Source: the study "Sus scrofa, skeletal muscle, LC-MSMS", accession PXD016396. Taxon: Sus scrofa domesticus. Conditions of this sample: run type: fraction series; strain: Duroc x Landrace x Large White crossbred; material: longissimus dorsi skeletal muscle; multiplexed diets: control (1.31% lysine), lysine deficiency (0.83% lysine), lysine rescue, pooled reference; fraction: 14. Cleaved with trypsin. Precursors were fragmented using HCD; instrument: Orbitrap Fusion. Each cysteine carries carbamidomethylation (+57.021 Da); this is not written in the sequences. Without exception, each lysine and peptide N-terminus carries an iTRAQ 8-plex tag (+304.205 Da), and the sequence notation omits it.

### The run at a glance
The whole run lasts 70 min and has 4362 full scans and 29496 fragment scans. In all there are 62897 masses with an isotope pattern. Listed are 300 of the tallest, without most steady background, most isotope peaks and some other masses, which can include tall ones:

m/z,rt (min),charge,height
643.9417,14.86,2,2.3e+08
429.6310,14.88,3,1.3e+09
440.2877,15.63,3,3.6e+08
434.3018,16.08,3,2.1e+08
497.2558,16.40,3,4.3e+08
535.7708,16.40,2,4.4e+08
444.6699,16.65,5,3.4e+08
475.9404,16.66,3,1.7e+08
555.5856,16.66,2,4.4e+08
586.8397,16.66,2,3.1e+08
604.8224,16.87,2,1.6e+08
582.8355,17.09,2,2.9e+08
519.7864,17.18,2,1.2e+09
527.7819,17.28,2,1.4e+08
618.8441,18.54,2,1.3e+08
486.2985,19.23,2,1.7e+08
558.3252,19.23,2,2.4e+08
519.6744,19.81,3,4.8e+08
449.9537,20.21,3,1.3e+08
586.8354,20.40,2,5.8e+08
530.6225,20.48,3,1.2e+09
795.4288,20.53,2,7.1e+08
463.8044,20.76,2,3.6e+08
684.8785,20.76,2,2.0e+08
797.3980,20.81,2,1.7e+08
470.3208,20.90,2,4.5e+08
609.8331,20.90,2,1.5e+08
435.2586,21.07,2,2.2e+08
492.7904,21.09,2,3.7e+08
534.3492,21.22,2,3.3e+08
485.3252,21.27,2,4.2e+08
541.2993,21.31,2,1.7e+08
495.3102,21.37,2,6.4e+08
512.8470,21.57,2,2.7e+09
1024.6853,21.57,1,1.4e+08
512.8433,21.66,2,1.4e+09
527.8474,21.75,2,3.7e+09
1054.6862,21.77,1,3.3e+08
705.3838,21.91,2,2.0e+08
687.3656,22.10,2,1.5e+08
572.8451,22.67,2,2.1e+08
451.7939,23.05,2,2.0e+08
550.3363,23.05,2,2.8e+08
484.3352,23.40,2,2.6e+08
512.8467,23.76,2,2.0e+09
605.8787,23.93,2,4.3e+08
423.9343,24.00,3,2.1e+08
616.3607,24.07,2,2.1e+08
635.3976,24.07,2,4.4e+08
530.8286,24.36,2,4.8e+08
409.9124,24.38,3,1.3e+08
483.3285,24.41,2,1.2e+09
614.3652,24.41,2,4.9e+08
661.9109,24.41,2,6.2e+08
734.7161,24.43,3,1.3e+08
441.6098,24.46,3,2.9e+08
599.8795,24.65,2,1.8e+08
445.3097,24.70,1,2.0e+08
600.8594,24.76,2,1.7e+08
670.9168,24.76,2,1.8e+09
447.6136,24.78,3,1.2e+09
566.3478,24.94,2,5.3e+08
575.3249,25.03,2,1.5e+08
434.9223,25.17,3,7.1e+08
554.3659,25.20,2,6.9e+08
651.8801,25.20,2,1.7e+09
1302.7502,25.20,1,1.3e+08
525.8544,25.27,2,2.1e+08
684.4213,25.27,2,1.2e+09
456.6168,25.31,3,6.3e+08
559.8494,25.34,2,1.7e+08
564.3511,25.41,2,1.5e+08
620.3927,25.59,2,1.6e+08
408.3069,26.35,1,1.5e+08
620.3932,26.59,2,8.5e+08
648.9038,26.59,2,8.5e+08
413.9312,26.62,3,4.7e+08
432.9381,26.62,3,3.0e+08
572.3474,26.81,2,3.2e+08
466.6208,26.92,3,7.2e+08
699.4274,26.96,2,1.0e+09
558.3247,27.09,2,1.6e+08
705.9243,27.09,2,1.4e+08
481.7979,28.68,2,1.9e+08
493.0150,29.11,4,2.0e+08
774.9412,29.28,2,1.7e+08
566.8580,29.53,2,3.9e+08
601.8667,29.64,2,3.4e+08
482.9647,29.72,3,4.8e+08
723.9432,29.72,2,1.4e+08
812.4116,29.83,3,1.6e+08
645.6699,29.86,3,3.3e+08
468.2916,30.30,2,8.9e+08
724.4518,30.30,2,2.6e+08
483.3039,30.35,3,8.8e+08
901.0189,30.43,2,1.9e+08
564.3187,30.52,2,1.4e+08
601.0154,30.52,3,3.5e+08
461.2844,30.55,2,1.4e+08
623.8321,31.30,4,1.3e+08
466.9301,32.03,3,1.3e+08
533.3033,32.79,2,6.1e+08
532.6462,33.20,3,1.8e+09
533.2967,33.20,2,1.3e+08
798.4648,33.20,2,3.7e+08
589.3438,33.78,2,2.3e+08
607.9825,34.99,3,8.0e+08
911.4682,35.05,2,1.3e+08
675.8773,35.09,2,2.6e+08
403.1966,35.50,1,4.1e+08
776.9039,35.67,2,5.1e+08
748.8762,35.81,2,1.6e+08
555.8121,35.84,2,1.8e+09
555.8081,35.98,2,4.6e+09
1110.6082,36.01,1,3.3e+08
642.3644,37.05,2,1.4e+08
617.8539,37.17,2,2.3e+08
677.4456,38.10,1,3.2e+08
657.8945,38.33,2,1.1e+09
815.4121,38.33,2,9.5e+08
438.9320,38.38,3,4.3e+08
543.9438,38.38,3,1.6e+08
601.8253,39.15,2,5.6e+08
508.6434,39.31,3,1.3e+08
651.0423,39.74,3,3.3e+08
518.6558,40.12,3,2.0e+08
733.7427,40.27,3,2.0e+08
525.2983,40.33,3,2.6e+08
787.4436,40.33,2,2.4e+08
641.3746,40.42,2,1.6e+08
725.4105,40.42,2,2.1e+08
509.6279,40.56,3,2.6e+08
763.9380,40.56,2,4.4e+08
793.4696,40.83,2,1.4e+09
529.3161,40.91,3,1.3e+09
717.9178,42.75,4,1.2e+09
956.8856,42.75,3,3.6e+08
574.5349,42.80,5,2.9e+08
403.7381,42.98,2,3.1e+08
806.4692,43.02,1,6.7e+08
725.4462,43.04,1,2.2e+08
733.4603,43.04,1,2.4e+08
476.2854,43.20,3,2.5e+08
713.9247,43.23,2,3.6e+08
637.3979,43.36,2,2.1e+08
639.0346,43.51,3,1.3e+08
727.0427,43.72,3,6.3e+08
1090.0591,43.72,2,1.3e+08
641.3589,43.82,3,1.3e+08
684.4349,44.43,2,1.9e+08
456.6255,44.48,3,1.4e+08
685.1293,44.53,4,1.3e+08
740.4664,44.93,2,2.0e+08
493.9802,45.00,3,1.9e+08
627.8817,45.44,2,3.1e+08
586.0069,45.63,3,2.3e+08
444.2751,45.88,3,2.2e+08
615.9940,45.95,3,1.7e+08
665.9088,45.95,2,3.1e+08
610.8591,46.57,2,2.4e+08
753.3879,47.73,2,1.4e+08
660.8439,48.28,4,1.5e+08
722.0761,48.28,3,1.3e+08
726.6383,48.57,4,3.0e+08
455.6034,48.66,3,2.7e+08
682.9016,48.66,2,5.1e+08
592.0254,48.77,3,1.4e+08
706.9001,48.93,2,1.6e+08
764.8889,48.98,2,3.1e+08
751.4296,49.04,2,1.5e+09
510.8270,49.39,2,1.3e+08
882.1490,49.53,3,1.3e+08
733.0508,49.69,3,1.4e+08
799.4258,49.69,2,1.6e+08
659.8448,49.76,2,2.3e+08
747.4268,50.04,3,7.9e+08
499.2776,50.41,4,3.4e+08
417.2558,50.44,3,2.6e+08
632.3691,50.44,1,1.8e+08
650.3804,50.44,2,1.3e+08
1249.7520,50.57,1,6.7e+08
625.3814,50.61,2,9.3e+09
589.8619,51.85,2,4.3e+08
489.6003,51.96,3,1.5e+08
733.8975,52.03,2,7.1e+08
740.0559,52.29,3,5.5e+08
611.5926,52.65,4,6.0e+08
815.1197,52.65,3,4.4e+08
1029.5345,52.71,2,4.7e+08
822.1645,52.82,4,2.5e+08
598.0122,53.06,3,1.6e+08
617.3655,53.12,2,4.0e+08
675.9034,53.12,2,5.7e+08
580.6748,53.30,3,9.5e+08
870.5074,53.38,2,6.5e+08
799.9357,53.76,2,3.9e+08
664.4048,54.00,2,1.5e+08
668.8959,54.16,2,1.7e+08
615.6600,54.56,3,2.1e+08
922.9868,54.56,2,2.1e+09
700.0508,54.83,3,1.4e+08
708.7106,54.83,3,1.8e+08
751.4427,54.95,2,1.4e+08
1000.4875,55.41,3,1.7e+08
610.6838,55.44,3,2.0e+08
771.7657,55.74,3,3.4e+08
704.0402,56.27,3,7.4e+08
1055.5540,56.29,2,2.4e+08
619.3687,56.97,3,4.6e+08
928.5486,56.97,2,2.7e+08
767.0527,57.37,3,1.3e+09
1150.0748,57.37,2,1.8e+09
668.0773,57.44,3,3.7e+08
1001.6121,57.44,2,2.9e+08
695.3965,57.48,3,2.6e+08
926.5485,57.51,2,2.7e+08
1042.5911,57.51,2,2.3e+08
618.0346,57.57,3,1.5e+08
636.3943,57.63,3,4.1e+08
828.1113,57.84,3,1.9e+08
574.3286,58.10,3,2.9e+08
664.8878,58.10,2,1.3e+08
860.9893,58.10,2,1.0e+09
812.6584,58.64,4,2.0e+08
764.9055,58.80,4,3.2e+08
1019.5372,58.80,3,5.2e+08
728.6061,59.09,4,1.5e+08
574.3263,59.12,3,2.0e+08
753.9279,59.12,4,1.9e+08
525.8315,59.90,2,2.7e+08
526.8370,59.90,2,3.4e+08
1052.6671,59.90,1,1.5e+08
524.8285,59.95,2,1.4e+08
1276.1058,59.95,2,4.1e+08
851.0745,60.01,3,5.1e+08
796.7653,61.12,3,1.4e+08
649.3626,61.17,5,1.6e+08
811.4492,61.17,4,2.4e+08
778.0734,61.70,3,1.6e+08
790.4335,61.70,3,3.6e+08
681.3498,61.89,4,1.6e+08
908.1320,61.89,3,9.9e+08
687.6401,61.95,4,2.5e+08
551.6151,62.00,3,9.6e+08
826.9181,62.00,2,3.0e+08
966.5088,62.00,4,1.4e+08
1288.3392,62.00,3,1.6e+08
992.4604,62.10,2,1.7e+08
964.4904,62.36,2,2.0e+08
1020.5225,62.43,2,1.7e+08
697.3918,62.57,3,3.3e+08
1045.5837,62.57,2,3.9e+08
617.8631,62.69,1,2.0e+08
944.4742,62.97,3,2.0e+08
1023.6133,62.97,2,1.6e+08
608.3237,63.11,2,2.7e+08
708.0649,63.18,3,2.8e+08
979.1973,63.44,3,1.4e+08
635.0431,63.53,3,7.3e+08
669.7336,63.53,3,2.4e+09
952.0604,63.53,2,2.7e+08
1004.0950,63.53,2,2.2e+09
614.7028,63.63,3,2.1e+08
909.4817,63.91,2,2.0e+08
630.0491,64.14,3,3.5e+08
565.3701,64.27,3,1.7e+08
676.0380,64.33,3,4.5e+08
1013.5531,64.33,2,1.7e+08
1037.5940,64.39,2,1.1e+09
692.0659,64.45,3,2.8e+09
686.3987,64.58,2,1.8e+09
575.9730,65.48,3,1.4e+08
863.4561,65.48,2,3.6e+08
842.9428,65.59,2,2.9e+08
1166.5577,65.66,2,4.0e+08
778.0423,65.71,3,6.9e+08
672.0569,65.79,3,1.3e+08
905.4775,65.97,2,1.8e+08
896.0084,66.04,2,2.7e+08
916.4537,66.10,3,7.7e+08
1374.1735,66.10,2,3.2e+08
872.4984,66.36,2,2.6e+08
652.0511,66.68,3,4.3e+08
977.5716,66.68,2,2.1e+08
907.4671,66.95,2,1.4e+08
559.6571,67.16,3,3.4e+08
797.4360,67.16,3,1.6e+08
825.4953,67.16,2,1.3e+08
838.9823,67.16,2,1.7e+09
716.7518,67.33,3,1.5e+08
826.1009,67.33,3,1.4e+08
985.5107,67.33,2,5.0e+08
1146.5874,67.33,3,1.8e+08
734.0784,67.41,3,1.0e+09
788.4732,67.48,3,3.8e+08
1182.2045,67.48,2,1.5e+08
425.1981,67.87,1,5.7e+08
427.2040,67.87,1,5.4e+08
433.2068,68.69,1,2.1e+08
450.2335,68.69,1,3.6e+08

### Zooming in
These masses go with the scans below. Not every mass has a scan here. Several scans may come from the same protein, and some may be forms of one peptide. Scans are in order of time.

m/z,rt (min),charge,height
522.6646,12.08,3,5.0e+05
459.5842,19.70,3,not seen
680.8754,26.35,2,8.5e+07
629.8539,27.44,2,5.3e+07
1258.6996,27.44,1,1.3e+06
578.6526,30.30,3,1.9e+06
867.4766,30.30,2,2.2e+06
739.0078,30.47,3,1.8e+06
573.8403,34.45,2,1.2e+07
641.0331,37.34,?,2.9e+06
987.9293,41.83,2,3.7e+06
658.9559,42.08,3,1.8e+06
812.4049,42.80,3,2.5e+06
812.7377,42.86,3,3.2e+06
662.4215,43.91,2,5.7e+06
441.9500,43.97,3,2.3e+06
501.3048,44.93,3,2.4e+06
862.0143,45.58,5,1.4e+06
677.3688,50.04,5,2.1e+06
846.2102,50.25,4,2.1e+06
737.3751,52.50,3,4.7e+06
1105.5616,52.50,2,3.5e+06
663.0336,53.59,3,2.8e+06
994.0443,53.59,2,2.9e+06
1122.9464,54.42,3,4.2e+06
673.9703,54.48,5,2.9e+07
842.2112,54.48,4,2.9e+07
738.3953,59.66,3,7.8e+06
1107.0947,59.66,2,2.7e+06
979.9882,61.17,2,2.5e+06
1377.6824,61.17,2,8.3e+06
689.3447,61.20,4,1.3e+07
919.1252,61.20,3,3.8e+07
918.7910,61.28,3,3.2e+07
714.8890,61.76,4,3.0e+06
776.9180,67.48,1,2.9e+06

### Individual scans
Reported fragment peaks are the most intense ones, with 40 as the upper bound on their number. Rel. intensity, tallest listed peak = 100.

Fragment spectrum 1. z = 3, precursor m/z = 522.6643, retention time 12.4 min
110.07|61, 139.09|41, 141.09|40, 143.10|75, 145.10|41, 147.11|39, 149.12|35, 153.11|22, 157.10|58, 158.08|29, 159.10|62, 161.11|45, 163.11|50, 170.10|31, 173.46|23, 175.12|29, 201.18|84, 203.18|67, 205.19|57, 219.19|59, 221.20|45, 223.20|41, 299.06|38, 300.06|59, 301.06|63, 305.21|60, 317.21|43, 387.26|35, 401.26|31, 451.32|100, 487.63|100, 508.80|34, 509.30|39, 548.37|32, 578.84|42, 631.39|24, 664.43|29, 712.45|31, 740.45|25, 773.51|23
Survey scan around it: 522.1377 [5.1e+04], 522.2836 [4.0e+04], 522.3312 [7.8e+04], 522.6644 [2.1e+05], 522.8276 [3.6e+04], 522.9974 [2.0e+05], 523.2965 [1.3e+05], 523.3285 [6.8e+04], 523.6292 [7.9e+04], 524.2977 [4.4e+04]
What each peak is:
y1: 451.32
y6-H2O^2: 509.30
y3: 664.43
b4: 773.51
Match: LIIEENVK
Conf.: 0.30
Close rivals: none found
Source protein: Zinc finger DBF-type containing 2 (ZDBF2, A0A4X1V152), if the peptide is right

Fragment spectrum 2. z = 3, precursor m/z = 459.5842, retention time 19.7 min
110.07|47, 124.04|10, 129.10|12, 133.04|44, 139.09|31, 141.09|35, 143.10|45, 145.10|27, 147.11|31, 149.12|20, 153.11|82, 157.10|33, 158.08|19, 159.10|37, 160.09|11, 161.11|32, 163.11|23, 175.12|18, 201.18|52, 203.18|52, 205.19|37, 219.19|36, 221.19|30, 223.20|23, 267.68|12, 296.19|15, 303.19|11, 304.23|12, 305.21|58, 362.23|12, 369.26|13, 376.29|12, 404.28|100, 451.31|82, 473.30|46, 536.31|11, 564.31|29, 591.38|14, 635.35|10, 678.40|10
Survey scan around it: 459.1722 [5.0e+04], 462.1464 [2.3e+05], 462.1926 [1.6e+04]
What each peak is:
immonium C(cam): 133.04
a1: 376.29
b1: 404.28
y1: 451.31
a2: 536.31
b2: 564.31
y3-CH4SO: 591.38
b3: 635.35
y4-CH4SO: 678.40
Match: VCASGM[Oxidation]K
Conf.: 0.95
Close rivals: none found
Source protein: Acetyl-CoA acetyltransferase, mitochondrial (ACAT1, A0A4X1UYA3)

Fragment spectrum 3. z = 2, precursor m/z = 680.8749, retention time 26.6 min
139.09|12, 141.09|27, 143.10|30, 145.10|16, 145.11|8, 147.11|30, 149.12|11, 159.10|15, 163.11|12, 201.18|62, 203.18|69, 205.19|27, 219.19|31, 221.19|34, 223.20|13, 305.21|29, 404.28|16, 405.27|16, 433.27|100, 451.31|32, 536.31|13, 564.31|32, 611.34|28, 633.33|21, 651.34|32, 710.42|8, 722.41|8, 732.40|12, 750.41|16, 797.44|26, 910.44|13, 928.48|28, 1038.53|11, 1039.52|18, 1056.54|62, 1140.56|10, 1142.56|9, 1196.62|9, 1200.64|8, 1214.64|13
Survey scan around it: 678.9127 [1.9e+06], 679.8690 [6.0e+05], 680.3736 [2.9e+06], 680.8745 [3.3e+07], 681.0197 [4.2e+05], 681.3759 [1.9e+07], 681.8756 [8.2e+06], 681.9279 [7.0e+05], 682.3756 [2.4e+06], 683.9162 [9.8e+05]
Relative to scan 2, this peptide measures about 16.00 Da lighter. Recurring here: scan 2's b1, b2 and y1.
What each peak is:
tag ion: 305.21
b1: 404.28
y1: 451.31
a2: 536.31
b2: 564.31
y5: 797.44
b6: 910.44
Match: VCASGMK
Conf.: 0.65
Close rivals: VCSAGMK (prob. 0.20)
The peaks leave doubt about the order of one residue pair.
Source protein: Acetyl-CoA acetyltransferase, mitochondrial (ACAT1, A0A4X1UYA3), if the peptide is right

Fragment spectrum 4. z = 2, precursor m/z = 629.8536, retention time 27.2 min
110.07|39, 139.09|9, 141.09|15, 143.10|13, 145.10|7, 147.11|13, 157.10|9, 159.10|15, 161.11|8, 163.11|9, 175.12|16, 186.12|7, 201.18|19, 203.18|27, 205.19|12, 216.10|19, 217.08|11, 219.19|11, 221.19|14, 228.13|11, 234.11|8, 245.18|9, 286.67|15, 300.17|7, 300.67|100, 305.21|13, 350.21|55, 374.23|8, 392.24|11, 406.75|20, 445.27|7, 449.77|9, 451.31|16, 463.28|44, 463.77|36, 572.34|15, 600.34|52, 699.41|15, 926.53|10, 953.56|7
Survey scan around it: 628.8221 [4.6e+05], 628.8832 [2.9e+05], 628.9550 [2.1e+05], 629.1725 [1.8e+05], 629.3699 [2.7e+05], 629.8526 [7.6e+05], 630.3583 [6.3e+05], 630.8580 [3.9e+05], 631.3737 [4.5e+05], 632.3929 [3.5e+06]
What each peak is:
immonium H: 110.07
y2-H2O: 216.10
y2-NH3: 217.08
int. LN: 228.13
y2: 234.11
b4^2: 350.21
b1: 392.24
b5^2: 406.75
b2-H2O: 445.27
b2: 463.28
b6^2: 463.77
a3: 572.34
b3: 600.34
b4: 699.41
b6: 926.53
Match: SAHVLNVQS
Conf.: 0.99
Close rivals: none found
Source protein: PDZ and LIM domain 7 (PDLIM7, A0A287B9H3)

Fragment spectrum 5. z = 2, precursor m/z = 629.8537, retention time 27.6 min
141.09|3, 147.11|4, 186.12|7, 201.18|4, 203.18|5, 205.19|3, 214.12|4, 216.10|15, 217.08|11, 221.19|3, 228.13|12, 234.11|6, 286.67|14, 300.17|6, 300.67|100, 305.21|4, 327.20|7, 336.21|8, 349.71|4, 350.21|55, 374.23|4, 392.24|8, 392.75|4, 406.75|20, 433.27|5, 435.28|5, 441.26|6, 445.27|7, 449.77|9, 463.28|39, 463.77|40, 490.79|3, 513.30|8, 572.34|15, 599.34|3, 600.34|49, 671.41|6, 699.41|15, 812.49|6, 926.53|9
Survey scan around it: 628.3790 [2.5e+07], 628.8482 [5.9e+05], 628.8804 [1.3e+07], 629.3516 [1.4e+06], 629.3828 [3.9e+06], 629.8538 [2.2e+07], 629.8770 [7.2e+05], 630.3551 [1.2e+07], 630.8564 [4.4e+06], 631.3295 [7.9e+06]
The same precursor as scan 4 and at about the same time. The peaks in common include scan 4's b2, b3, b4, b4^2, b5^2, b6, b6^2 and y2.
What each peak is:
int. NV-CO: 186.12
int. NV: 214.12
y2-H2O: 216.10
y2-NH3: 217.08
int. LN: 228.13
y2: 234.11
int. VLN: 327.20
b4^2: 350.21
b1: 392.24
b5^2: 406.75
a2: 435.28
b2-H2O: 445.27
b2: 463.28
b6^2: 463.77
b7^2: 513.30
a3: 572.34
b3: 600.34
a4: 671.41
b4: 699.41
b5: 812.49
b6: 926.53
Match: SAHVLNVQS
Conf.: 0.99
Close rivals: none found
Source protein: PDZ and LIM domain 7 (PDLIM7, A0A287B9H3)

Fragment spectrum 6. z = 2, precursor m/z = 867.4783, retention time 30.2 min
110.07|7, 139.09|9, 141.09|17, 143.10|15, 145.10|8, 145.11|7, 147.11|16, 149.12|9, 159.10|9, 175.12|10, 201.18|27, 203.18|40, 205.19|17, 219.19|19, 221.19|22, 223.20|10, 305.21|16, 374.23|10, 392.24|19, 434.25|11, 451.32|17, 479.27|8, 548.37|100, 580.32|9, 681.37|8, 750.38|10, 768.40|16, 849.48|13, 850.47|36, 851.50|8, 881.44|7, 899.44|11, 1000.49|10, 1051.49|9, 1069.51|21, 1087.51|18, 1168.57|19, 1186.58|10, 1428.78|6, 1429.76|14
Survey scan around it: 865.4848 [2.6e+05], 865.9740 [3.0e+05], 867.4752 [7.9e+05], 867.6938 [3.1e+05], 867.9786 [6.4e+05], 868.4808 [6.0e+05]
What each peak is:
b1: 392.24
y1: 451.32
b2: 479.27
y2: 548.37
b3: 580.32
b4: 681.37
b5-H2O: 750.38
b5: 768.40
b6-H2O: 881.44
b6: 899.44
b7: 1000.49
b8-H2O: 1069.51
b8: 1087.51
b9-H2O: 1168.57
b9: 1186.58
Match: SSTTSMTSVPK
Conf.: 0.99
Close rivals: none found
Source protein: 26S proteasome non-ATPase regulatory subunit 2 (PSMD2, A0A8D1ARU6)

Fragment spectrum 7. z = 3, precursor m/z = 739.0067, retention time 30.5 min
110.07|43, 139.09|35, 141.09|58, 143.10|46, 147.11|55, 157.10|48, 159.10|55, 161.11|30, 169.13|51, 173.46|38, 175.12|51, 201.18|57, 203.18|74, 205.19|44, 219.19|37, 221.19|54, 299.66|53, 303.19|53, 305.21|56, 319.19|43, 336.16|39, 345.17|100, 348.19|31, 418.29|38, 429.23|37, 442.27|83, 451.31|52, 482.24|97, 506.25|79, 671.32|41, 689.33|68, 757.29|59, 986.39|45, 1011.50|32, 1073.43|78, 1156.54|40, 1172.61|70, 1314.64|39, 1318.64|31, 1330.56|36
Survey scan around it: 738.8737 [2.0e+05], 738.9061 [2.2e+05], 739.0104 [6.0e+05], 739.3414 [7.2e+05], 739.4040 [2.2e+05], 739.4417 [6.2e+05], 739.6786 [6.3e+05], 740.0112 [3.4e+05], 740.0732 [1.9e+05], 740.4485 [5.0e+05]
What each peak is:
immonium H: 110.07
int. VG: 157.10
y1: 175.12
b3-H2O^2: 336.16
b3^2: 345.17
b1: 442.27
y4: 482.24
b7-H2O^2: 506.25
b3-H2O: 671.32
b3: 689.33
y6: 757.29
y8: 986.39
b7-H2O: 1011.50
y9: 1073.43
y12: 1330.56
Match: HCSPVGSLSTQCDSYGR
Conf.: 0.99
Close rivals: none found
Source protein: Laminin subunit gamma-1 (A0A8D1DTR8)

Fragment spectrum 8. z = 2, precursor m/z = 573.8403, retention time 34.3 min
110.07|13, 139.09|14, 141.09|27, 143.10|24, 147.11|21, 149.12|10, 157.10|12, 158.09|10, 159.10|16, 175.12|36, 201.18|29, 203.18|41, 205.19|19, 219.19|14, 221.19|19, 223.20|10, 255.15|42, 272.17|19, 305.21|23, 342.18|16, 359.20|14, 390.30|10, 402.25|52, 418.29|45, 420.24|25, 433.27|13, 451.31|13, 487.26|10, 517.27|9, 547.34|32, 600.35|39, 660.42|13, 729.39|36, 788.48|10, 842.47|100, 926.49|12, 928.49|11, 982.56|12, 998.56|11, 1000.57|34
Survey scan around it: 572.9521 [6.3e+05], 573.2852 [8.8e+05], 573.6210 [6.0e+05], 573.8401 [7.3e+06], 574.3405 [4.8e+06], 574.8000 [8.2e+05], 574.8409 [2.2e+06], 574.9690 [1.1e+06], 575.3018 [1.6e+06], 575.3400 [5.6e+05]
What each peak is:
y1-NH3: 158.09
y1: 175.12
y2-NH3: 255.15
y2: 272.17
y3-NH3: 342.18
y3: 359.20
a1: 390.30
b1: 418.29
y4: 487.26
b2: 547.34
y5: 600.35
b3: 660.42
y6: 729.39
b4: 788.48
Match: LELQSPR
Conf.: 0.99
Close rivals: none found
Source protein: PDZ and LIM domain 7 (PDLIM7, A0A287B9H3)

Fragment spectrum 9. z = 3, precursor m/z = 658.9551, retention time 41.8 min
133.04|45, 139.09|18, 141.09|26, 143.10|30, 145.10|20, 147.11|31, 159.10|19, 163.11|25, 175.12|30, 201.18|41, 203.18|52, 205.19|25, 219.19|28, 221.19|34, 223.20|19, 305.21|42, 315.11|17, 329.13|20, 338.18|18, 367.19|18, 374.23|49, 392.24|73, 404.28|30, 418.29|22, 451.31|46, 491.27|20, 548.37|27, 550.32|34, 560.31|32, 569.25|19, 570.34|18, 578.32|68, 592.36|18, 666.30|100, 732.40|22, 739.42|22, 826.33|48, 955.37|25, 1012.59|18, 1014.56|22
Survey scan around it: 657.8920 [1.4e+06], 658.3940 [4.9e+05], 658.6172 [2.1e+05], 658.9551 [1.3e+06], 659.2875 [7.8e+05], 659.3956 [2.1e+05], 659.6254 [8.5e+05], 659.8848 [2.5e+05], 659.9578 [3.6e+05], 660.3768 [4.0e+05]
What each peak is:
immonium C(cam): 133.04
y1: 175.12
int. PGC: 315.11
int. CPA: 329.13
y2: 338.18
b1: 392.24
b2-H2O: 560.31
y4: 569.25
b2: 578.32
y5: 666.30
b4: 732.40
y6: 826.33
y7: 955.37
Match: SWPGCQECPACYR
Conf.: 0.99
Close rivals: none found
Source protein: Laminin subunit gamma-1 (A0A8D1DTR8)

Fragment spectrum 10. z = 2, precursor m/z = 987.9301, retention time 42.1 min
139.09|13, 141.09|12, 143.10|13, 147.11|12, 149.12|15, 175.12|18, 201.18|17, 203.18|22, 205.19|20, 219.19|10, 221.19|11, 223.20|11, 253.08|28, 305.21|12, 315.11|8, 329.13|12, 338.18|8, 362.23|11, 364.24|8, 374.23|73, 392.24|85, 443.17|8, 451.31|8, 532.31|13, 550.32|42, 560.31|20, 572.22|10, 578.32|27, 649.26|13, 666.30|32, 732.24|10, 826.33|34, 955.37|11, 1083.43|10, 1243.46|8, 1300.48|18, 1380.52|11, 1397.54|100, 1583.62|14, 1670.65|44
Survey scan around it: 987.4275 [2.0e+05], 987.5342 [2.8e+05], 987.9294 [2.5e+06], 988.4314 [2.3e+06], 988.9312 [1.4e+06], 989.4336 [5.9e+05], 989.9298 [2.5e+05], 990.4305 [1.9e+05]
The same neutral mass as scan 9, in a different charge state and at about the same time. Shared peaks include that scan's b1, b2, y1, y2, y5, y6 and y7.
What each peak is:
y1: 175.12
int. PGC: 315.11
int. CPA: 329.13
y2: 338.18
a1: 364.24
b1: 392.24
int. PGCQ: 443.17
a2: 550.32
b2-H2O: 560.31
int. PGCQE: 572.22
b2: 578.32
y5: 666.30
int. PGCQEC: 732.24
y6: 826.33
y7: 955.37
y8: 1083.43
y9: 1243.46
y10: 1300.48
y11-NH3: 1380.52
y11: 1397.54
y12: 1583.62
Match: SWPGCQECPACYR
Conf.: 0.99
Close rivals: none found
Source protein: Laminin subunit gamma-1 (A0A8D1DTR8)

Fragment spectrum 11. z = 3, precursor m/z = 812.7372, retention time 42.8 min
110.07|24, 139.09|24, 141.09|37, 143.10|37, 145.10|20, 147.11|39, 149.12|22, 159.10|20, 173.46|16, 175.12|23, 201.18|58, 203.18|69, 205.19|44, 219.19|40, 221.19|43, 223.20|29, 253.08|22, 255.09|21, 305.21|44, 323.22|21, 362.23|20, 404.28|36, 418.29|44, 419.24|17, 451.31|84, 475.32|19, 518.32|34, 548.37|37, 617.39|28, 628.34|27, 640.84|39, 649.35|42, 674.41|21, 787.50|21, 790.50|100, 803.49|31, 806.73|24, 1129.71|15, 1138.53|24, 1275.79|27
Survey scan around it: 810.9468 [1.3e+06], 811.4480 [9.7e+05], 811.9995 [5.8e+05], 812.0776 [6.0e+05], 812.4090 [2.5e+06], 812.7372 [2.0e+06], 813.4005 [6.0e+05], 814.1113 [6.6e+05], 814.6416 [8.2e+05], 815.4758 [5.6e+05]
What each peak is:
y1: 175.12
b1: 418.29
y11-NH3^2: 640.84
y11^2: 649.35
precursor-NH3^3: 806.73
b7: 1138.53
Match: LMEDTEDWRPRPGTGQSR via the M+1 peak
Conf.: 0.60
Close rivals: none found
Source protein: PDZ and LIM domain 7 (PDLIM7, A0A287B9H3), if the peptide is right

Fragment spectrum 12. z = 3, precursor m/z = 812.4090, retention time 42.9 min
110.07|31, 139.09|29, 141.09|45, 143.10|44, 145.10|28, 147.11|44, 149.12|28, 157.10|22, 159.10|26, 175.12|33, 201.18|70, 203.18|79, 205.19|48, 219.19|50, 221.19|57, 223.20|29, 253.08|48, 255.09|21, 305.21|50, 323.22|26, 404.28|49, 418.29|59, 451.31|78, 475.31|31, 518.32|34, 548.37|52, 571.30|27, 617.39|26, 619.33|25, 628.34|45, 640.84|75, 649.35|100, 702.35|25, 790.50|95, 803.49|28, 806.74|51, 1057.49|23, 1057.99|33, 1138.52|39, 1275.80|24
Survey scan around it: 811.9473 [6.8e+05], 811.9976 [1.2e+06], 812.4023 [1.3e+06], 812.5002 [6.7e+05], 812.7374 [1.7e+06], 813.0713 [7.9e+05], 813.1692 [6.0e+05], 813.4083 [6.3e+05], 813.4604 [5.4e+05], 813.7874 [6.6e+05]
What each peak is:
y1: 175.12
b1: 418.29
y11-NH3^2: 640.84
y11^2: 649.35
y7: 702.35
precursor-NH3^3: 806.74
b7: 1138.52
Match: LMEDTEDWRPRPGTGQSR
Conf.: 0.60
Close rivals: none found
Source protein: PDZ and LIM domain 7 (PDLIM7, A0A287B9H3), if the peptide is right

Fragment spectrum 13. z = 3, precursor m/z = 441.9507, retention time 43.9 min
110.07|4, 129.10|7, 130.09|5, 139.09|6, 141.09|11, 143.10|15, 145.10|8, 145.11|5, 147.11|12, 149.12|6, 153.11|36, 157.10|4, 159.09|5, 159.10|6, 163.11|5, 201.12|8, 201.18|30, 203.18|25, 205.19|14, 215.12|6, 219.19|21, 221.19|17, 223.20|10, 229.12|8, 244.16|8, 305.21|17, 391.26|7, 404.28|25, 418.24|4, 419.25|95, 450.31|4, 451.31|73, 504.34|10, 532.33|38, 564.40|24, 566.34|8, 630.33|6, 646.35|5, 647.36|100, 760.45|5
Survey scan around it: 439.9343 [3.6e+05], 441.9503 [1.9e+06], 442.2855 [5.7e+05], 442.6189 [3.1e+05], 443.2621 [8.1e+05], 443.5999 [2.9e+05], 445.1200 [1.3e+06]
What each peak is:
int. LD: 229.12
tag ion: 305.21
a2: 391.26
b2: 419.25
y1: 451.31
a3: 504.34
b3: 532.33
y2: 564.40
b4: 647.36
b5: 760.45
Match: GGLDLLK
Conf.: 0.90
Close rivals: none found
Source protein: Voltage-dependent L-type calcium channel subunit beta-2 (A0A8D1ILT9)

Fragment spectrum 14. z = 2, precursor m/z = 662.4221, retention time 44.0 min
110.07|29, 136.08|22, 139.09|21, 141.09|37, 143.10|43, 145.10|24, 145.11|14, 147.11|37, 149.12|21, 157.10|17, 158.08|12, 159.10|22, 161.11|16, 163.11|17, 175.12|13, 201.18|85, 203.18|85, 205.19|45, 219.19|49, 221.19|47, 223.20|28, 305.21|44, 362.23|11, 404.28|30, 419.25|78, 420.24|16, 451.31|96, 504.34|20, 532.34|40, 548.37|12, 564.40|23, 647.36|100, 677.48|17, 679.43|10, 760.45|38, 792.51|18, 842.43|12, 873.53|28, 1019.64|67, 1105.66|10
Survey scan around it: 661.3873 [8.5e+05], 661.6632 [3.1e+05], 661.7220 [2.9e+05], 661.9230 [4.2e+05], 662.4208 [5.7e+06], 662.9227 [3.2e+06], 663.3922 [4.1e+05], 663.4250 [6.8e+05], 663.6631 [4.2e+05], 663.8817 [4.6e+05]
Same neutral mass as scan 13, in a different charge state and at about the same time. The peaks in common include scan 13's b2, b3, b4, b5, y1 and y2.
What each peak is:
b1: 362.23
b2: 419.25
y1: 451.31
a3: 504.34
b3: 532.34
y2: 564.40
b4: 647.36
y3: 677.48
b5: 760.45
y4: 792.51
b6: 873.53
Match: GGLDLLK
Conf.: 0.90
Close rivals: none found
Source protein: Voltage-dependent L-type calcium channel subunit beta-2 (A0A8D1ILT9)

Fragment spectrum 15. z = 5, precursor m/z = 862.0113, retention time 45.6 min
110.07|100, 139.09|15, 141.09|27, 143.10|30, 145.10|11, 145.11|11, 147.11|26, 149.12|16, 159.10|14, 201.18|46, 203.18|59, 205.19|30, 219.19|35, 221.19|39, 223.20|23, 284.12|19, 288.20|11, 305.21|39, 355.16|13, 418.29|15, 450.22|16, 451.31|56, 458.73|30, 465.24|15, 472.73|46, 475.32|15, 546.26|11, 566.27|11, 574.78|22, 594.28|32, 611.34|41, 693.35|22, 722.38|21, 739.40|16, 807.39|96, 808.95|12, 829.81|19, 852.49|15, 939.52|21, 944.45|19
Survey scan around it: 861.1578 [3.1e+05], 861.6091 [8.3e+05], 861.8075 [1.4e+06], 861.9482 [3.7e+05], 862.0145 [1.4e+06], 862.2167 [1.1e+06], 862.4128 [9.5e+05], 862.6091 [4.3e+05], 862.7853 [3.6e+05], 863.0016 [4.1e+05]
What each peak is:
immonium H: 110.07
int. GPE: 284.12
int. PEGA: 355.16
y1: 451.31
b1: 465.24
b5^2: 472.73
b6^2: 546.26
b7^2: 574.78
b2: 594.28
y2: 611.34
b3: 693.35
y3-NH3: 722.38
y3: 739.40
b4: 807.39
y4: 852.49
y5: 939.52
b5: 944.45
Match: CEVNHFGFGPEGCKPCDCHPEGALSLQCK via the M+3 peak
Conf.: 0.90
Close rivals: none found
Source protein: Laminin subunit gamma-1 (A0A8D1DTR8)

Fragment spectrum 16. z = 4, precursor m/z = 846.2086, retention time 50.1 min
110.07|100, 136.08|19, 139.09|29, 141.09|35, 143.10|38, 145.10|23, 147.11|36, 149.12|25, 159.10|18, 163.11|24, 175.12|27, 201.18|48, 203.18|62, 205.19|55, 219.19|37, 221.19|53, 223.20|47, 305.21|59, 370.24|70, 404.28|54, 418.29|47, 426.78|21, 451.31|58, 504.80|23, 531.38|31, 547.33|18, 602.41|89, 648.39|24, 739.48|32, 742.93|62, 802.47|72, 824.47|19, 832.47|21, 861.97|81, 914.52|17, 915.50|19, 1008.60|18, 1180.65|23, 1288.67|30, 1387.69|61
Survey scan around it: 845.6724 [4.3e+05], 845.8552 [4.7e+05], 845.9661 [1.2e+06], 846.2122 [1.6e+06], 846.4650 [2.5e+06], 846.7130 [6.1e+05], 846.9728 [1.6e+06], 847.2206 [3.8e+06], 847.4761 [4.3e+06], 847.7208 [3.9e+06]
What each peak is:
immonium H: 110.07
b4^2: 370.24
b1: 418.29
b5^2: 426.78
y1: 451.31
b2: 531.38
b8-H2O^2: 547.33
b3: 602.41
b4: 739.48
y8^2: 802.47
y10-NH3^2: 915.50
Match: ILAHLTGTEFM[Oxidation]QDPDEEHLKK via the M+1 peak
Conf.: 0.85
Close rivals: none found
Source protein: PDZ and LIM domain 7 (PDLIM7, A0A287B9H3)

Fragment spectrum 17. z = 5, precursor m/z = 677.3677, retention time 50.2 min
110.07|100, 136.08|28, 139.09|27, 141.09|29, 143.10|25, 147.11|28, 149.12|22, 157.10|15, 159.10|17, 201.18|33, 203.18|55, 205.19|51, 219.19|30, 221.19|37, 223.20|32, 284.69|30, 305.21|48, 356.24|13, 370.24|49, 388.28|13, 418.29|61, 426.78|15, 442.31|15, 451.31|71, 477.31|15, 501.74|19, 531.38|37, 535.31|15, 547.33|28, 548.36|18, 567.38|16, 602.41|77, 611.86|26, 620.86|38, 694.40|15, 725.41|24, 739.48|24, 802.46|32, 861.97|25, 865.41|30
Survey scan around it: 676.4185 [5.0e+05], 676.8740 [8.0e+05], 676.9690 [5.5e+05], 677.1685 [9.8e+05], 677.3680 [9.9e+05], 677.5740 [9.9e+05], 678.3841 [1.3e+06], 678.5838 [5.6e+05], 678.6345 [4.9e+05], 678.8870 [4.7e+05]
What each peak is:
immonium H: 110.07
b4^2: 370.24
b1: 418.29
b5^2: 426.78
y2^2: 442.31
y1: 451.31
b6^2: 477.31
b2: 531.38
y8^3: 535.31
b8-H2O^2: 547.33
y4^2: 567.38
b3: 602.41
b9-H2O^2: 611.86
b9^2: 620.86
b10^2: 694.40
b4: 739.48
y8^2: 802.46
Match: ILAHLTGTEFM[Oxidation]QDPDEEHLKK via the M+2 peak
Conf.: 0.85
Close rivals: ILAHLTGTEFM[Oxidation]Q[Deamidated]DPDEEHLKK via the M+1 peak (prob. 0.10)
The extra dalton could be deamidation or an isotope peak.
Source protein: PDZ and LIM domain 7 (PDLIM7, A0A287B9H3)

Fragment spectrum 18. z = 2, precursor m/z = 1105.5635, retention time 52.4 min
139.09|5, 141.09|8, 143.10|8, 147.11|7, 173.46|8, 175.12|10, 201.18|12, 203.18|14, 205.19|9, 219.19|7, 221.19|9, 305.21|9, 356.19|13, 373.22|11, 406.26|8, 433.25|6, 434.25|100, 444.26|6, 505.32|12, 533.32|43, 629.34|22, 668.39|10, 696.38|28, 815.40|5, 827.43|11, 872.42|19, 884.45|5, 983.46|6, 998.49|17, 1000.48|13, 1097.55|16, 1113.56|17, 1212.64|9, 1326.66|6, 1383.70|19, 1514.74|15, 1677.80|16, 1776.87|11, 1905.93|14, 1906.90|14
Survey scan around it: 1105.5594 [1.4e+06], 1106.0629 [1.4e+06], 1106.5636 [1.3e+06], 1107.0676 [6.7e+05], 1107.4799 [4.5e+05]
What each peak is:
y1: 175.12
y3-NH3: 356.19
y3: 373.22
a1: 406.26
b1: 434.25
y4: 444.26
a2: 505.32
b2: 533.32
y6: 629.34
a3: 668.39
b3: 696.38
y8: 815.40
b4: 827.43
y9: 872.42
b5: 884.45
y10-NH3: 983.46
b6: 998.49
y10: 1000.48
b7: 1097.55
y11: 1113.56
y12: 1212.64
y13: 1326.66
y14: 1383.70
y15: 1514.74
y16: 1677.80
y17: 1776.87
Match: EVYMGNVLQGGEGQAPTR
Conf.: 0.99
Close rivals: none found
Source protein: Acetyl-CoA acetyltransferase, mitochondrial (ACAT1, A0A4X1UYA3)

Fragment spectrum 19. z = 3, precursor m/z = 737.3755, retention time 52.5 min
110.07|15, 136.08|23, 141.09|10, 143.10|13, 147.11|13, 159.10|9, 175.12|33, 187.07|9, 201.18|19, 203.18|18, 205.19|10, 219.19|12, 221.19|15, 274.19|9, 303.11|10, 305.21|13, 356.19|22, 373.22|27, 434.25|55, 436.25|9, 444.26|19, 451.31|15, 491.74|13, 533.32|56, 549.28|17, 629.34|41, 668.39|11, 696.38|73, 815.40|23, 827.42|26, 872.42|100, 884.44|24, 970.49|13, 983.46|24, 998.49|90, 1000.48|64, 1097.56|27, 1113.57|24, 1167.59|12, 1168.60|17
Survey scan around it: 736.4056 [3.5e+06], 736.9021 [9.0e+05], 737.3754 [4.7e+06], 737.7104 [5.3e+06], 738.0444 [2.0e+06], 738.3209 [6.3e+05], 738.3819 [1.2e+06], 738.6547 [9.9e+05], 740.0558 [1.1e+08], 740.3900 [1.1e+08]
The same neutral mass as scan 18, at another charge and at about the same time. Recurring here: that scan's y1, y3, y4, y6, y8, y9, y10 and y11.
What each peak is:
immonium Y: 136.08
y1: 175.12
int. GE: 187.07
int. MGN: 303.11
y3-NH3: 356.19
y3: 373.22
b1: 434.25
y4: 444.26
y10-H2O^2: 491.74
b2: 533.32
y6: 629.34
a3: 668.39
b3: 696.38
y8: 815.40
b4: 827.42
y9: 872.42
b5: 884.44
y10-NH3: 983.46
b6: 998.49
y10: 1000.48
b7: 1097.56
y11: 1113.57
Match: EVYMGNVLQGGEGQAPTR
Conf.: 0.99
Close rivals: none found
Source protein: Acetyl-CoA acetyltransferase, mitochondrial (ACAT1, A0A4X1UYA3)

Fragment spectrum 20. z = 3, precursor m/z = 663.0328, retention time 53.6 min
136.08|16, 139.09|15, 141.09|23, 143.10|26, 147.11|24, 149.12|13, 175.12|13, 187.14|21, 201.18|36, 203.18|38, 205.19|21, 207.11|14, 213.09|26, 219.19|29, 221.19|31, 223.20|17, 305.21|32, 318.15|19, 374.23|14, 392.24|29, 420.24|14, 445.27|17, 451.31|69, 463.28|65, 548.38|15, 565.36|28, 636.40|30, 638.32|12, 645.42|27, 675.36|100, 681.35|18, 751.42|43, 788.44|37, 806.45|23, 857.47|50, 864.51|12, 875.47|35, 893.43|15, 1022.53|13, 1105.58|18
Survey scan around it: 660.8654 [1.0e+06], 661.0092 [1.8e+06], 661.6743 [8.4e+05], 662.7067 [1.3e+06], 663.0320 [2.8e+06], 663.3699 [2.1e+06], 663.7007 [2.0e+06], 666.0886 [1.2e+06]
What each peak is:
int. PD: 213.09
b1: 392.24
b2-H2O: 445.27
y1: 451.31
b2: 463.28
y2: 565.36
y3: 636.40
b4: 675.36
y4: 751.42
b5: 788.44
b6-H2O: 857.47
y5: 864.51
b6: 875.47
b8-H2O: 1105.58
Match: SAPDISFTIDANK
Conf.: 0.99
Close rivals: none found
Source protein: Dystrobrevin alpha (DTNA, A0A8D0QKB7)

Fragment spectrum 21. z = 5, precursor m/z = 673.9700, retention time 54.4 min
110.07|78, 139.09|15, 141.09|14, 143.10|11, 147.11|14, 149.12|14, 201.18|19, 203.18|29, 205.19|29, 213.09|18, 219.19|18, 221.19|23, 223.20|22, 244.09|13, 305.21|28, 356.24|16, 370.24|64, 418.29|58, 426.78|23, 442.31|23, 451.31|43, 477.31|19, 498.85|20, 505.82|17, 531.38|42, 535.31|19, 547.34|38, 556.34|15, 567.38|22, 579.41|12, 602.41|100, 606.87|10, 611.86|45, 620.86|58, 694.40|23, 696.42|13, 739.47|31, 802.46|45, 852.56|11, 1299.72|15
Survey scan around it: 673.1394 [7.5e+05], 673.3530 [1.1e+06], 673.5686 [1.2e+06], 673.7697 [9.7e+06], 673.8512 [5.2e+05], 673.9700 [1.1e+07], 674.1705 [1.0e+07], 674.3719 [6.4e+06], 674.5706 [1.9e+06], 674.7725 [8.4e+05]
What each peak is:
immonium H: 110.07
int. DP: 213.09
int. QD: 244.09
b4^2: 370.24
b1: 418.29
b5^2: 426.78
y2^2: 442.31
y1: 451.31
b6^2: 477.31
y3^2: 498.85
b7^2: 505.82
b2: 531.38
y8^3: 535.31
b8-H2O^2: 547.34
b8^2: 556.34
y4^2: 567.38
b3: 602.41
b9-H2O^2: 611.86
b9^2: 620.86
b10^2: 694.40
y6^2: 696.42
b4: 739.47
y8^2: 802.46
b5: 852.56
Match: ILAHLTGTEFMQDPDEEHLKK via the M+1 peak
Conf.: 0.95
Close rivals: none found
Source protein: PDZ and LIM domain 7 (PDLIM7, A0A287B9H3)

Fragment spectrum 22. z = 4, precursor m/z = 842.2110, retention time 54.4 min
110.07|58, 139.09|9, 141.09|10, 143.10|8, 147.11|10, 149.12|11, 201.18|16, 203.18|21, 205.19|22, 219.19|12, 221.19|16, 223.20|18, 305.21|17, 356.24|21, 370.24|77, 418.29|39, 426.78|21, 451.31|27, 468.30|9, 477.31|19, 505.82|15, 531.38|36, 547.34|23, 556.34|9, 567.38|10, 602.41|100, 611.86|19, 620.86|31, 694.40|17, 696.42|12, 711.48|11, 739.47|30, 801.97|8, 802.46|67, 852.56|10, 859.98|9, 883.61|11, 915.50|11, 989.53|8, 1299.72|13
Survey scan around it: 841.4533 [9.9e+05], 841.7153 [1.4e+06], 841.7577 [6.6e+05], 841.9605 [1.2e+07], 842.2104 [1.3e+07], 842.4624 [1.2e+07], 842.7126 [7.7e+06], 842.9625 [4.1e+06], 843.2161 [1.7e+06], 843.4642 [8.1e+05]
What each peak is:
immonium H: 110.07
b4^2: 370.24
b1: 418.29
b5^2: 426.78
y1: 451.31
b6-H2O^2: 468.30
b6^2: 477.31
b7^2: 505.82
b2: 531.38
b8-H2O^2: 547.34
b8^2: 556.34
y4^2: 567.38
b3: 602.41
b9-H2O^2: 611.86
b9^2: 620.86
b10^2: 694.40
y6^2: 696.42
a4: 711.48
b4: 739.47
y8^2: 802.46
b5: 852.56
y9^2: 859.98
y2: 883.61
y10-NH3^2: 915.50
y11^2: 989.53
Match: ILAHLTGTEFMQDPDEEHLKK via the M+1 peak
Conf.: 0.99
Close rivals: none found
Source protein: PDZ and LIM domain 7 (PDLIM7, A0A287B9H3)

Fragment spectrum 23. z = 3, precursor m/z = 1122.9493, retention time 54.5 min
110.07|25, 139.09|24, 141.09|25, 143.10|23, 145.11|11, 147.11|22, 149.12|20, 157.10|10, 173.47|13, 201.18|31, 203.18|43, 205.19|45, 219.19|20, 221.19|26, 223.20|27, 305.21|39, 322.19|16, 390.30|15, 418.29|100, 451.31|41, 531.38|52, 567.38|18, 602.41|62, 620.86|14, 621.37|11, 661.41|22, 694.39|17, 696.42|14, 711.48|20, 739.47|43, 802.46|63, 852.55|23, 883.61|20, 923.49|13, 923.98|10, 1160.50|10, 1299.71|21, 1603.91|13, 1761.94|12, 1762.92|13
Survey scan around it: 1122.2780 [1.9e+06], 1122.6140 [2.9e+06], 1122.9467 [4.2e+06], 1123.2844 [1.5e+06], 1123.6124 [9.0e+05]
What each peak is:
immonium H: 110.07
tag ion: 305.21
a1: 390.30
b1: 418.29
y1: 451.31
b2: 531.38
y4^2: 567.38
b3: 602.41
b9^2: 620.86
b10^2: 694.39
y6^2: 696.42
a4: 711.48
b4: 739.47
y8^2: 802.46
b5: 852.55
y2: 883.61
y8: 1603.91
Match: ILAHLTGTEFMQDPDEEHLKK via the M+2 peak
Conf.: 0.98
Close rivals: none found
Source protein: PDZ and LIM domain 7 (PDLIM7, A0A287B9H3)

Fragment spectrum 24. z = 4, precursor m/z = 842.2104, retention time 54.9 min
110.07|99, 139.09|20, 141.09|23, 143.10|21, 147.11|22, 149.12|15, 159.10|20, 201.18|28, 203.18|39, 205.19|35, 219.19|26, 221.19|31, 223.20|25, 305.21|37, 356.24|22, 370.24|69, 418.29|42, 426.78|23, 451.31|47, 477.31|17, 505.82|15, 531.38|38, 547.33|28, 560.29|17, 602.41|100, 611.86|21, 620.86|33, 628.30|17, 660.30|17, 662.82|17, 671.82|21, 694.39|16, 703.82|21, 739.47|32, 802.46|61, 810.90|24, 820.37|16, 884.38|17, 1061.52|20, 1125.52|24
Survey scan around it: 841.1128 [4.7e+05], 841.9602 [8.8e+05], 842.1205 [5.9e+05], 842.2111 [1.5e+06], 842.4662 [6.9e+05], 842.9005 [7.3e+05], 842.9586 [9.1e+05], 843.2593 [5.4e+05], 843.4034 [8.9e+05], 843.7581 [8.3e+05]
What each peak is:
immonium H: 110.07
b4^2: 370.24
b1: 418.29
b5^2: 426.78
y1: 451.31
b6^2: 477.31
b7^2: 505.82
b2: 531.38
b8-H2O^2: 547.33
b3: 602.41
b9-H2O^2: 611.86
b9^2: 620.86
b10^2: 694.39
b4: 739.47
y8^2: 802.46
Match: ILAHLTGTEFMQDPDEEHLKK via the M+1 peak
Conf.: 0.85
Close rivals: none found
Source protein: PDZ and LIM domain 7 (PDLIM7, A0A287B9H3)

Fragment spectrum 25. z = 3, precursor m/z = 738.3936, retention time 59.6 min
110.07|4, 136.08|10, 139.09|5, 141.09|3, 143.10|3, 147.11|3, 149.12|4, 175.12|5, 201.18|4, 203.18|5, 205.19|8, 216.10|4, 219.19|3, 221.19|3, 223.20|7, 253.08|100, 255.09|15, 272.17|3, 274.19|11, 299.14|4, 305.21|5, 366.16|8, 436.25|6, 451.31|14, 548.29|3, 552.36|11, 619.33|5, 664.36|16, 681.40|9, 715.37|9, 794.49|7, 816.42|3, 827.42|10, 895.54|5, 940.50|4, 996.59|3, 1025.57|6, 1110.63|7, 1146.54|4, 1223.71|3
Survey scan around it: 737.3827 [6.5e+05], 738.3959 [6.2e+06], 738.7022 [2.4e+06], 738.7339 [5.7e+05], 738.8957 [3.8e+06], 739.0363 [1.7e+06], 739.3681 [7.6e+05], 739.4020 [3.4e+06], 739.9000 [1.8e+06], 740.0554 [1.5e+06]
What each peak is:
y1: 175.12
b2: 548.29
b3: 619.33
y9: 1025.57
Match: ENALNNLDPNIELNVAR
Conf.: 0.90
Close rivals: none found
Source protein: Dystrobrevin alpha (DTNA, A0A8D0QKB7)

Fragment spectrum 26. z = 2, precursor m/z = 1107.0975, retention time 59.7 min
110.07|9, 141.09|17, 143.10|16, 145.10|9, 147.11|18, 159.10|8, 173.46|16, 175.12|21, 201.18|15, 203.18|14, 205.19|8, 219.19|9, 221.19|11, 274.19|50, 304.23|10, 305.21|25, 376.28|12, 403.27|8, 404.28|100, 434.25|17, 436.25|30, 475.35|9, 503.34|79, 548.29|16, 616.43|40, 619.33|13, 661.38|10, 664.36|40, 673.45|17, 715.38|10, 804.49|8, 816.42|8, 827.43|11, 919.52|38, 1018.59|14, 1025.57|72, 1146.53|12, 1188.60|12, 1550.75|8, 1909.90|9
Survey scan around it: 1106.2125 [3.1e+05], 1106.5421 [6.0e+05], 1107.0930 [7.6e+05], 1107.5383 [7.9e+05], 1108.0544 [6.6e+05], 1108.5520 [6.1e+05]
The same neutral mass as scan 25, at another charge and at about the same time. Shared peaks include that scan's b2, b3, y1 and y9.
What each peak is:
y1: 175.12
b1: 434.25
b2: 548.29
b3: 619.33
b4-NH3: 715.38
y9: 1025.57
b8: 1188.60
Match: ENALNNLDPNIELNVAR
Conf.: 0.90
Close rivals: none found
Source protein: Dystrobrevin alpha (DTNA, A0A8D0QKB7)

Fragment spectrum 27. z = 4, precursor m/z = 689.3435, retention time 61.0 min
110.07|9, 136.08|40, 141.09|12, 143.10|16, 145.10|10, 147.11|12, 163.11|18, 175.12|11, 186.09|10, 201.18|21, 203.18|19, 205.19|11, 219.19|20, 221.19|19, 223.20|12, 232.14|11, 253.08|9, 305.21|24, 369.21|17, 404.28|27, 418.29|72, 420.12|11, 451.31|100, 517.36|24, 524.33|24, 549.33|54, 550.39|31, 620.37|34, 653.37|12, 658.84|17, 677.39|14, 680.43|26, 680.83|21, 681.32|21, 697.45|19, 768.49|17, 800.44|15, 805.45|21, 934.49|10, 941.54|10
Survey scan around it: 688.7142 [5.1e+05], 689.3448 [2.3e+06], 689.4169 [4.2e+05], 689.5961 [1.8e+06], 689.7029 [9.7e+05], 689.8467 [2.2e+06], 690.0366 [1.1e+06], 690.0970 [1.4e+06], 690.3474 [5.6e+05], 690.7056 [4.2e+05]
What each peak is:
immonium Y: 136.08
int. GQ: 186.09
b1: 418.29
y1: 451.31
b2: 549.33
y2: 550.39
b3: 620.37
b4: 677.39
y3-NH3: 680.43
y3: 697.45
y4: 768.49
b5: 805.45
b6: 934.49
Match: LMAGQEDSNGCINYEAFVK
Conf.: 0.99
Close rivals: none found
Source protein: Myosin light chain 1/3, skeletal muscle isoform (A0A8D0QDI6)

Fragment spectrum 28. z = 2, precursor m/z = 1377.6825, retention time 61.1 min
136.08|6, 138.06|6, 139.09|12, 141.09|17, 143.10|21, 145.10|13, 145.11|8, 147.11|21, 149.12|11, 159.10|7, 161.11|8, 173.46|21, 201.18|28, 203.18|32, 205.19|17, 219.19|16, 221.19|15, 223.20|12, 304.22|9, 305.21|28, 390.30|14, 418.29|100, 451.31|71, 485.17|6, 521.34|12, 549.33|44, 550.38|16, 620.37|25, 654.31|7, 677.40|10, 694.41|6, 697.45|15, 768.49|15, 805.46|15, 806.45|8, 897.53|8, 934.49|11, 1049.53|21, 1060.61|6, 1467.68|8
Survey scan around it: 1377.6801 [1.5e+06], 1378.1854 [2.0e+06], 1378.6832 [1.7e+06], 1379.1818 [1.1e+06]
The same neutral mass as scan 27, at another charge and at about the same time. Recurring here: that scan's b3, b4, b5, b6, y1, y2, y3 and y4.
What each peak is:
immonium Y: 136.08
a1: 390.30
b1: 418.29
y1: 451.31
a2: 521.34
b2: 549.33
y2: 550.38
b3: 620.37
b4: 677.40
y3: 697.45
y4: 768.49
b5: 805.46
y5: 897.53
b6: 934.49
b7: 1049.53
y6: 1060.61
b11: 1467.68
Match: LMAGQEDSNGCINYEAFVK
Conf.: 0.99
Close rivals: none found
Source protein: Myosin light chain 1/3, skeletal muscle isoform (A0A8D0QDI6)

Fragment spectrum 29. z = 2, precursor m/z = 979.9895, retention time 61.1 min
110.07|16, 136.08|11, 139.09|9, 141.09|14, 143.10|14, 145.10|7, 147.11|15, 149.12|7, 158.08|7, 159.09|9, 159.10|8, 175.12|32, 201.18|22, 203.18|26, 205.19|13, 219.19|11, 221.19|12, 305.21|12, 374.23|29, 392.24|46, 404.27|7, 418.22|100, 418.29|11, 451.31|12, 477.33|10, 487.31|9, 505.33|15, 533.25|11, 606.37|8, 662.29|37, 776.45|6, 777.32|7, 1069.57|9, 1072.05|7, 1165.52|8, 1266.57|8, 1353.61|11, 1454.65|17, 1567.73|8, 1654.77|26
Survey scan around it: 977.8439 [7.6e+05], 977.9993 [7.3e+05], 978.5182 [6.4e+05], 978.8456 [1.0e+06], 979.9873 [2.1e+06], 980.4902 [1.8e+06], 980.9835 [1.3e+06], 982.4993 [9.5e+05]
What each peak is:
immonium W: 159.09
y1: 175.12
b1: 392.24
y3: 418.22
a2: 477.33
b2-H2O: 487.31
b2: 505.33
y4: 533.25
b3: 606.37
y5: 662.29
b5-H2O: 776.45
y6: 777.32
b7: 1069.57
y9: 1165.52
y10: 1266.57
y11: 1353.61
y12: 1454.65
y13: 1567.73
Match: SITSTFQIDEDGWR
Conf.: 0.99
Close rivals: none found
Source protein: Laminin subunit gamma-1 (A0A8D1DTR8)

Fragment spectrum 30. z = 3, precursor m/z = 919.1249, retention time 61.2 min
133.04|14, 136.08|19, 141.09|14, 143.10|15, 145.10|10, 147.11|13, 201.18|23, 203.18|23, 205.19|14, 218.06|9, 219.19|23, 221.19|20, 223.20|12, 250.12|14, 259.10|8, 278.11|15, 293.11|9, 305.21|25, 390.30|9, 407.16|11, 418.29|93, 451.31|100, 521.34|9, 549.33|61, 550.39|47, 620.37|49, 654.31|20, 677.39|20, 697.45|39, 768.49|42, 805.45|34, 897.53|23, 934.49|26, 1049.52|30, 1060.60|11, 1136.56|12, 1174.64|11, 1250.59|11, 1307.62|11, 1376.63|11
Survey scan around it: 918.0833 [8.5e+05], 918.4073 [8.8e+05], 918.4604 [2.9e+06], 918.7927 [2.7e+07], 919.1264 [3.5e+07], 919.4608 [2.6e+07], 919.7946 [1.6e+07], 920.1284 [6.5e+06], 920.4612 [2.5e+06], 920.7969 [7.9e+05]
What each peak is:
immonium C(cam): 133.04
immonium Y: 136.08
int. GC: 218.06
int. NY-CO: 250.12
int. SNG: 259.10
int. NY: 278.11
int. YE: 293.11
a1: 390.30
int. NYE: 407.16
b1: 418.29
y1: 451.31
a2: 521.34
b2: 549.33
y2: 550.39
b3: 620.37
b4: 677.39
y3: 697.45
y4: 768.49
b5: 805.45
y5: 897.53
b6: 934.49
b7: 1049.52
y6: 1060.60
b8: 1136.56
y7: 1174.64
b9: 1250.59
b10: 1307.62
Match: LMAGQEDSNGCINYEAFVK via the M+1 peak
Conf.: 0.99
Close rivals: none found
Source protein: Myosin light chain 1/3, skeletal muscle isoform (A0A8D0QDI6)

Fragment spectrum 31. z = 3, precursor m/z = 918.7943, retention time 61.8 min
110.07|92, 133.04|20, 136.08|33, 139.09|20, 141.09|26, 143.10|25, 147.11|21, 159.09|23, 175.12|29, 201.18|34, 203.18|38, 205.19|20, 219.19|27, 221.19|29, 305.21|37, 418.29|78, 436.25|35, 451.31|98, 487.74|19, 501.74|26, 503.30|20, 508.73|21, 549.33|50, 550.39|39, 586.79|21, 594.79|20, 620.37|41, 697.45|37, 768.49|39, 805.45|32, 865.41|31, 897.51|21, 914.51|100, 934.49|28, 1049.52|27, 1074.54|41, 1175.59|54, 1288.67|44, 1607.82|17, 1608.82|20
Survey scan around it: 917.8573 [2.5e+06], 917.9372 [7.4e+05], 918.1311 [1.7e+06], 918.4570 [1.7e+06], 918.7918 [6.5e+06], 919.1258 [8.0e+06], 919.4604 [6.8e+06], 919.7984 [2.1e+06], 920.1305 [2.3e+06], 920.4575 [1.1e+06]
Same neutral mass as scan 28, in a different charge state. Shared peaks include that scan's b3, b5, b6, b7, y1, y2, y3 and y4.
What each peak is:
immonium C(cam): 133.04
immonium Y: 136.08
b1: 418.29
y1: 451.31
b2: 549.33
y2: 550.39
b3: 620.37
y3: 697.45
y4: 768.49
b5: 805.45
b6: 934.49
b7: 1049.52
Match: LMAGQEDSNGCINYEAFVK
Conf.: 0.99
Close rivals: none found
Source protein: Myosin light chain 1/3, skeletal muscle isoform (A0A8D0QDI6)

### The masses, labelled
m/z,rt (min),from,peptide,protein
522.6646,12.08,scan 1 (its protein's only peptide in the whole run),LIIEENVK (only a guess),"ZDBF2, if the peptide is right (rests on one peptide)"
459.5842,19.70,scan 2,VCASGM[Oxidation]K,ACAT1
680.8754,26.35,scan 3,VCASGMK (uncertain),"ACAT1, if the peptide is right"
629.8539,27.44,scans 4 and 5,SAHVLNVQS,PDLIM7
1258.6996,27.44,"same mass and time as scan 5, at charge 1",SAHVLNVQS,PDLIM7
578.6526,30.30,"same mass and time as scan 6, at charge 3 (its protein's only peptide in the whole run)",SSTTSMTSVPK,PSMD2 (rests on one peptide)
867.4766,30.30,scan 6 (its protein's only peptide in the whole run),SSTTSMTSVPK,PSMD2 (rests on one peptide)
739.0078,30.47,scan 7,HCSPVGSLSTQCDSYGR,Laminin subunit gamma-1 (A0A8D1DTR8)
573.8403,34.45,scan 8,LELQSPR,PDLIM7
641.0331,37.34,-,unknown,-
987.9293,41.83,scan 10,SWPGCQECPACYR,Laminin subunit gamma-1 (A0A8D1DTR8)
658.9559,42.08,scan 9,SWPGCQECPACYR,Laminin subunit gamma-1 (A0A8D1DTR8)
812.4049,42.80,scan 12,LMEDTEDWRPRPGTGQSR (uncertain),"PDLIM7, if the peptide is right"
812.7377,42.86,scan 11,LMEDTEDWRPRPGTGQSR via the M+1 peak (uncertain),"PDLIM7, if the peptide is right"
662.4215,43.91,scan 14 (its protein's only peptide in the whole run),GGLDLLK,Voltage-dependent L-type calcium channel subunit beta-2 (A0A8D1ILT9) (rests on one peptide)
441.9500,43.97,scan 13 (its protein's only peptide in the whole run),GGLDLLK,Voltage-dependent L-type calcium channel subunit beta-2 (A0A8D1ILT9) (rests on one peptide)
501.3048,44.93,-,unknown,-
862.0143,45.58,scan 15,CEVNHFGFGPEGCKPCDCHPEGALSLQCK via the M+3 peak,Laminin subunit gamma-1 (A0A8D1DTR8)
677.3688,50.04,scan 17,ILAHLTGTEFM[Oxidation]QDPDEEHLKK via the M+2 peak,PDLIM7
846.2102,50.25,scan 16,ILAHLTGTEFM[Oxidation]QDPDEEHLKK via the M+1 peak,PDLIM7
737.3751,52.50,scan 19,EVYMGNVLQGGEGQAPTR,ACAT1
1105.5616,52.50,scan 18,EVYMGNVLQGGEGQAPTR,ACAT1
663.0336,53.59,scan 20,SAPDISFTIDANK,DTNA
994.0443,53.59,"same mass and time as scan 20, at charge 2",SAPDISFTIDANK,DTNA
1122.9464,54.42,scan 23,ILAHLTGTEFMQDPDEEHLKK via the M+2 peak,PDLIM7
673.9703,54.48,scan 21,ILAHLTGTEFMQDPDEEHLKK via the M+1 peak,PDLIM7
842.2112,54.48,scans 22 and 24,ILAHLTGTEFMQDPDEEHLKK via the M+1 peak,PDLIM7
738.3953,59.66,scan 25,ENALNNLDPNIELNVAR,DTNA
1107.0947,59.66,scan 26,ENALNNLDPNIELNVAR,DTNA
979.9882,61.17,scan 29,SITSTFQIDEDGWR,Laminin subunit gamma-1 (A0A8D1DTR8)
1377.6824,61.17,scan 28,LMAGQEDSNGCINYEAFVK,"Myosin light chain 1/3, skeletal muscle isoform (A0A8D0QDI6)"
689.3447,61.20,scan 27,LMAGQEDSNGCINYEAFVK,"Myosin light chain 1/3, skeletal muscle isoform (A0A8D0QDI6)"
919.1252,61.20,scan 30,LMAGQEDSNGCINYEAFVK via the M+1 peak,"Myosin light chain 1/3, skeletal muscle isoform (A0A8D0QDI6)"
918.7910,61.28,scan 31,LMAGQEDSNGCINYEAFVK,"Myosin light chain 1/3, skeletal muscle isoform (A0A8D0QDI6)"
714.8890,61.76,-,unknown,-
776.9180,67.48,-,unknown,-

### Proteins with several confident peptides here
- Scans 2, 18 and 19: 2 peptides of Acetyl-CoA acetyltransferase, mitochondrial (ACAT1, A0A4X1UYA3). These scans cover residues 135-152 and 172-178 of its 474 residues. Scan 3 may belong here too.
- Scans 4, 5, 8, 16, 17, 21, 22, 23 and 24: 3 peptides of PDZ and LIM domain 7 (PDLIM7, A0A287B9H3). These scans cover residues 311-331, 338-344 and 356-364 of its 364 residues. Scans 11 and 12 may belong here too.
- Scans 7, 9, 10, 15 and 29: 4 peptides of Laminin subunit gamma-1 (A0A8D1DTR8). These scans cover residues 398-414, 513-526, 967-995 and 1023-1035 of its 1609 residues.
- Scans 20, 25 and 26: 2 peptides of Dystrobrevin alpha (DTNA, A0A8D0QKB7). These scans cover residues 84-100 and 475-487 of its 760 residues.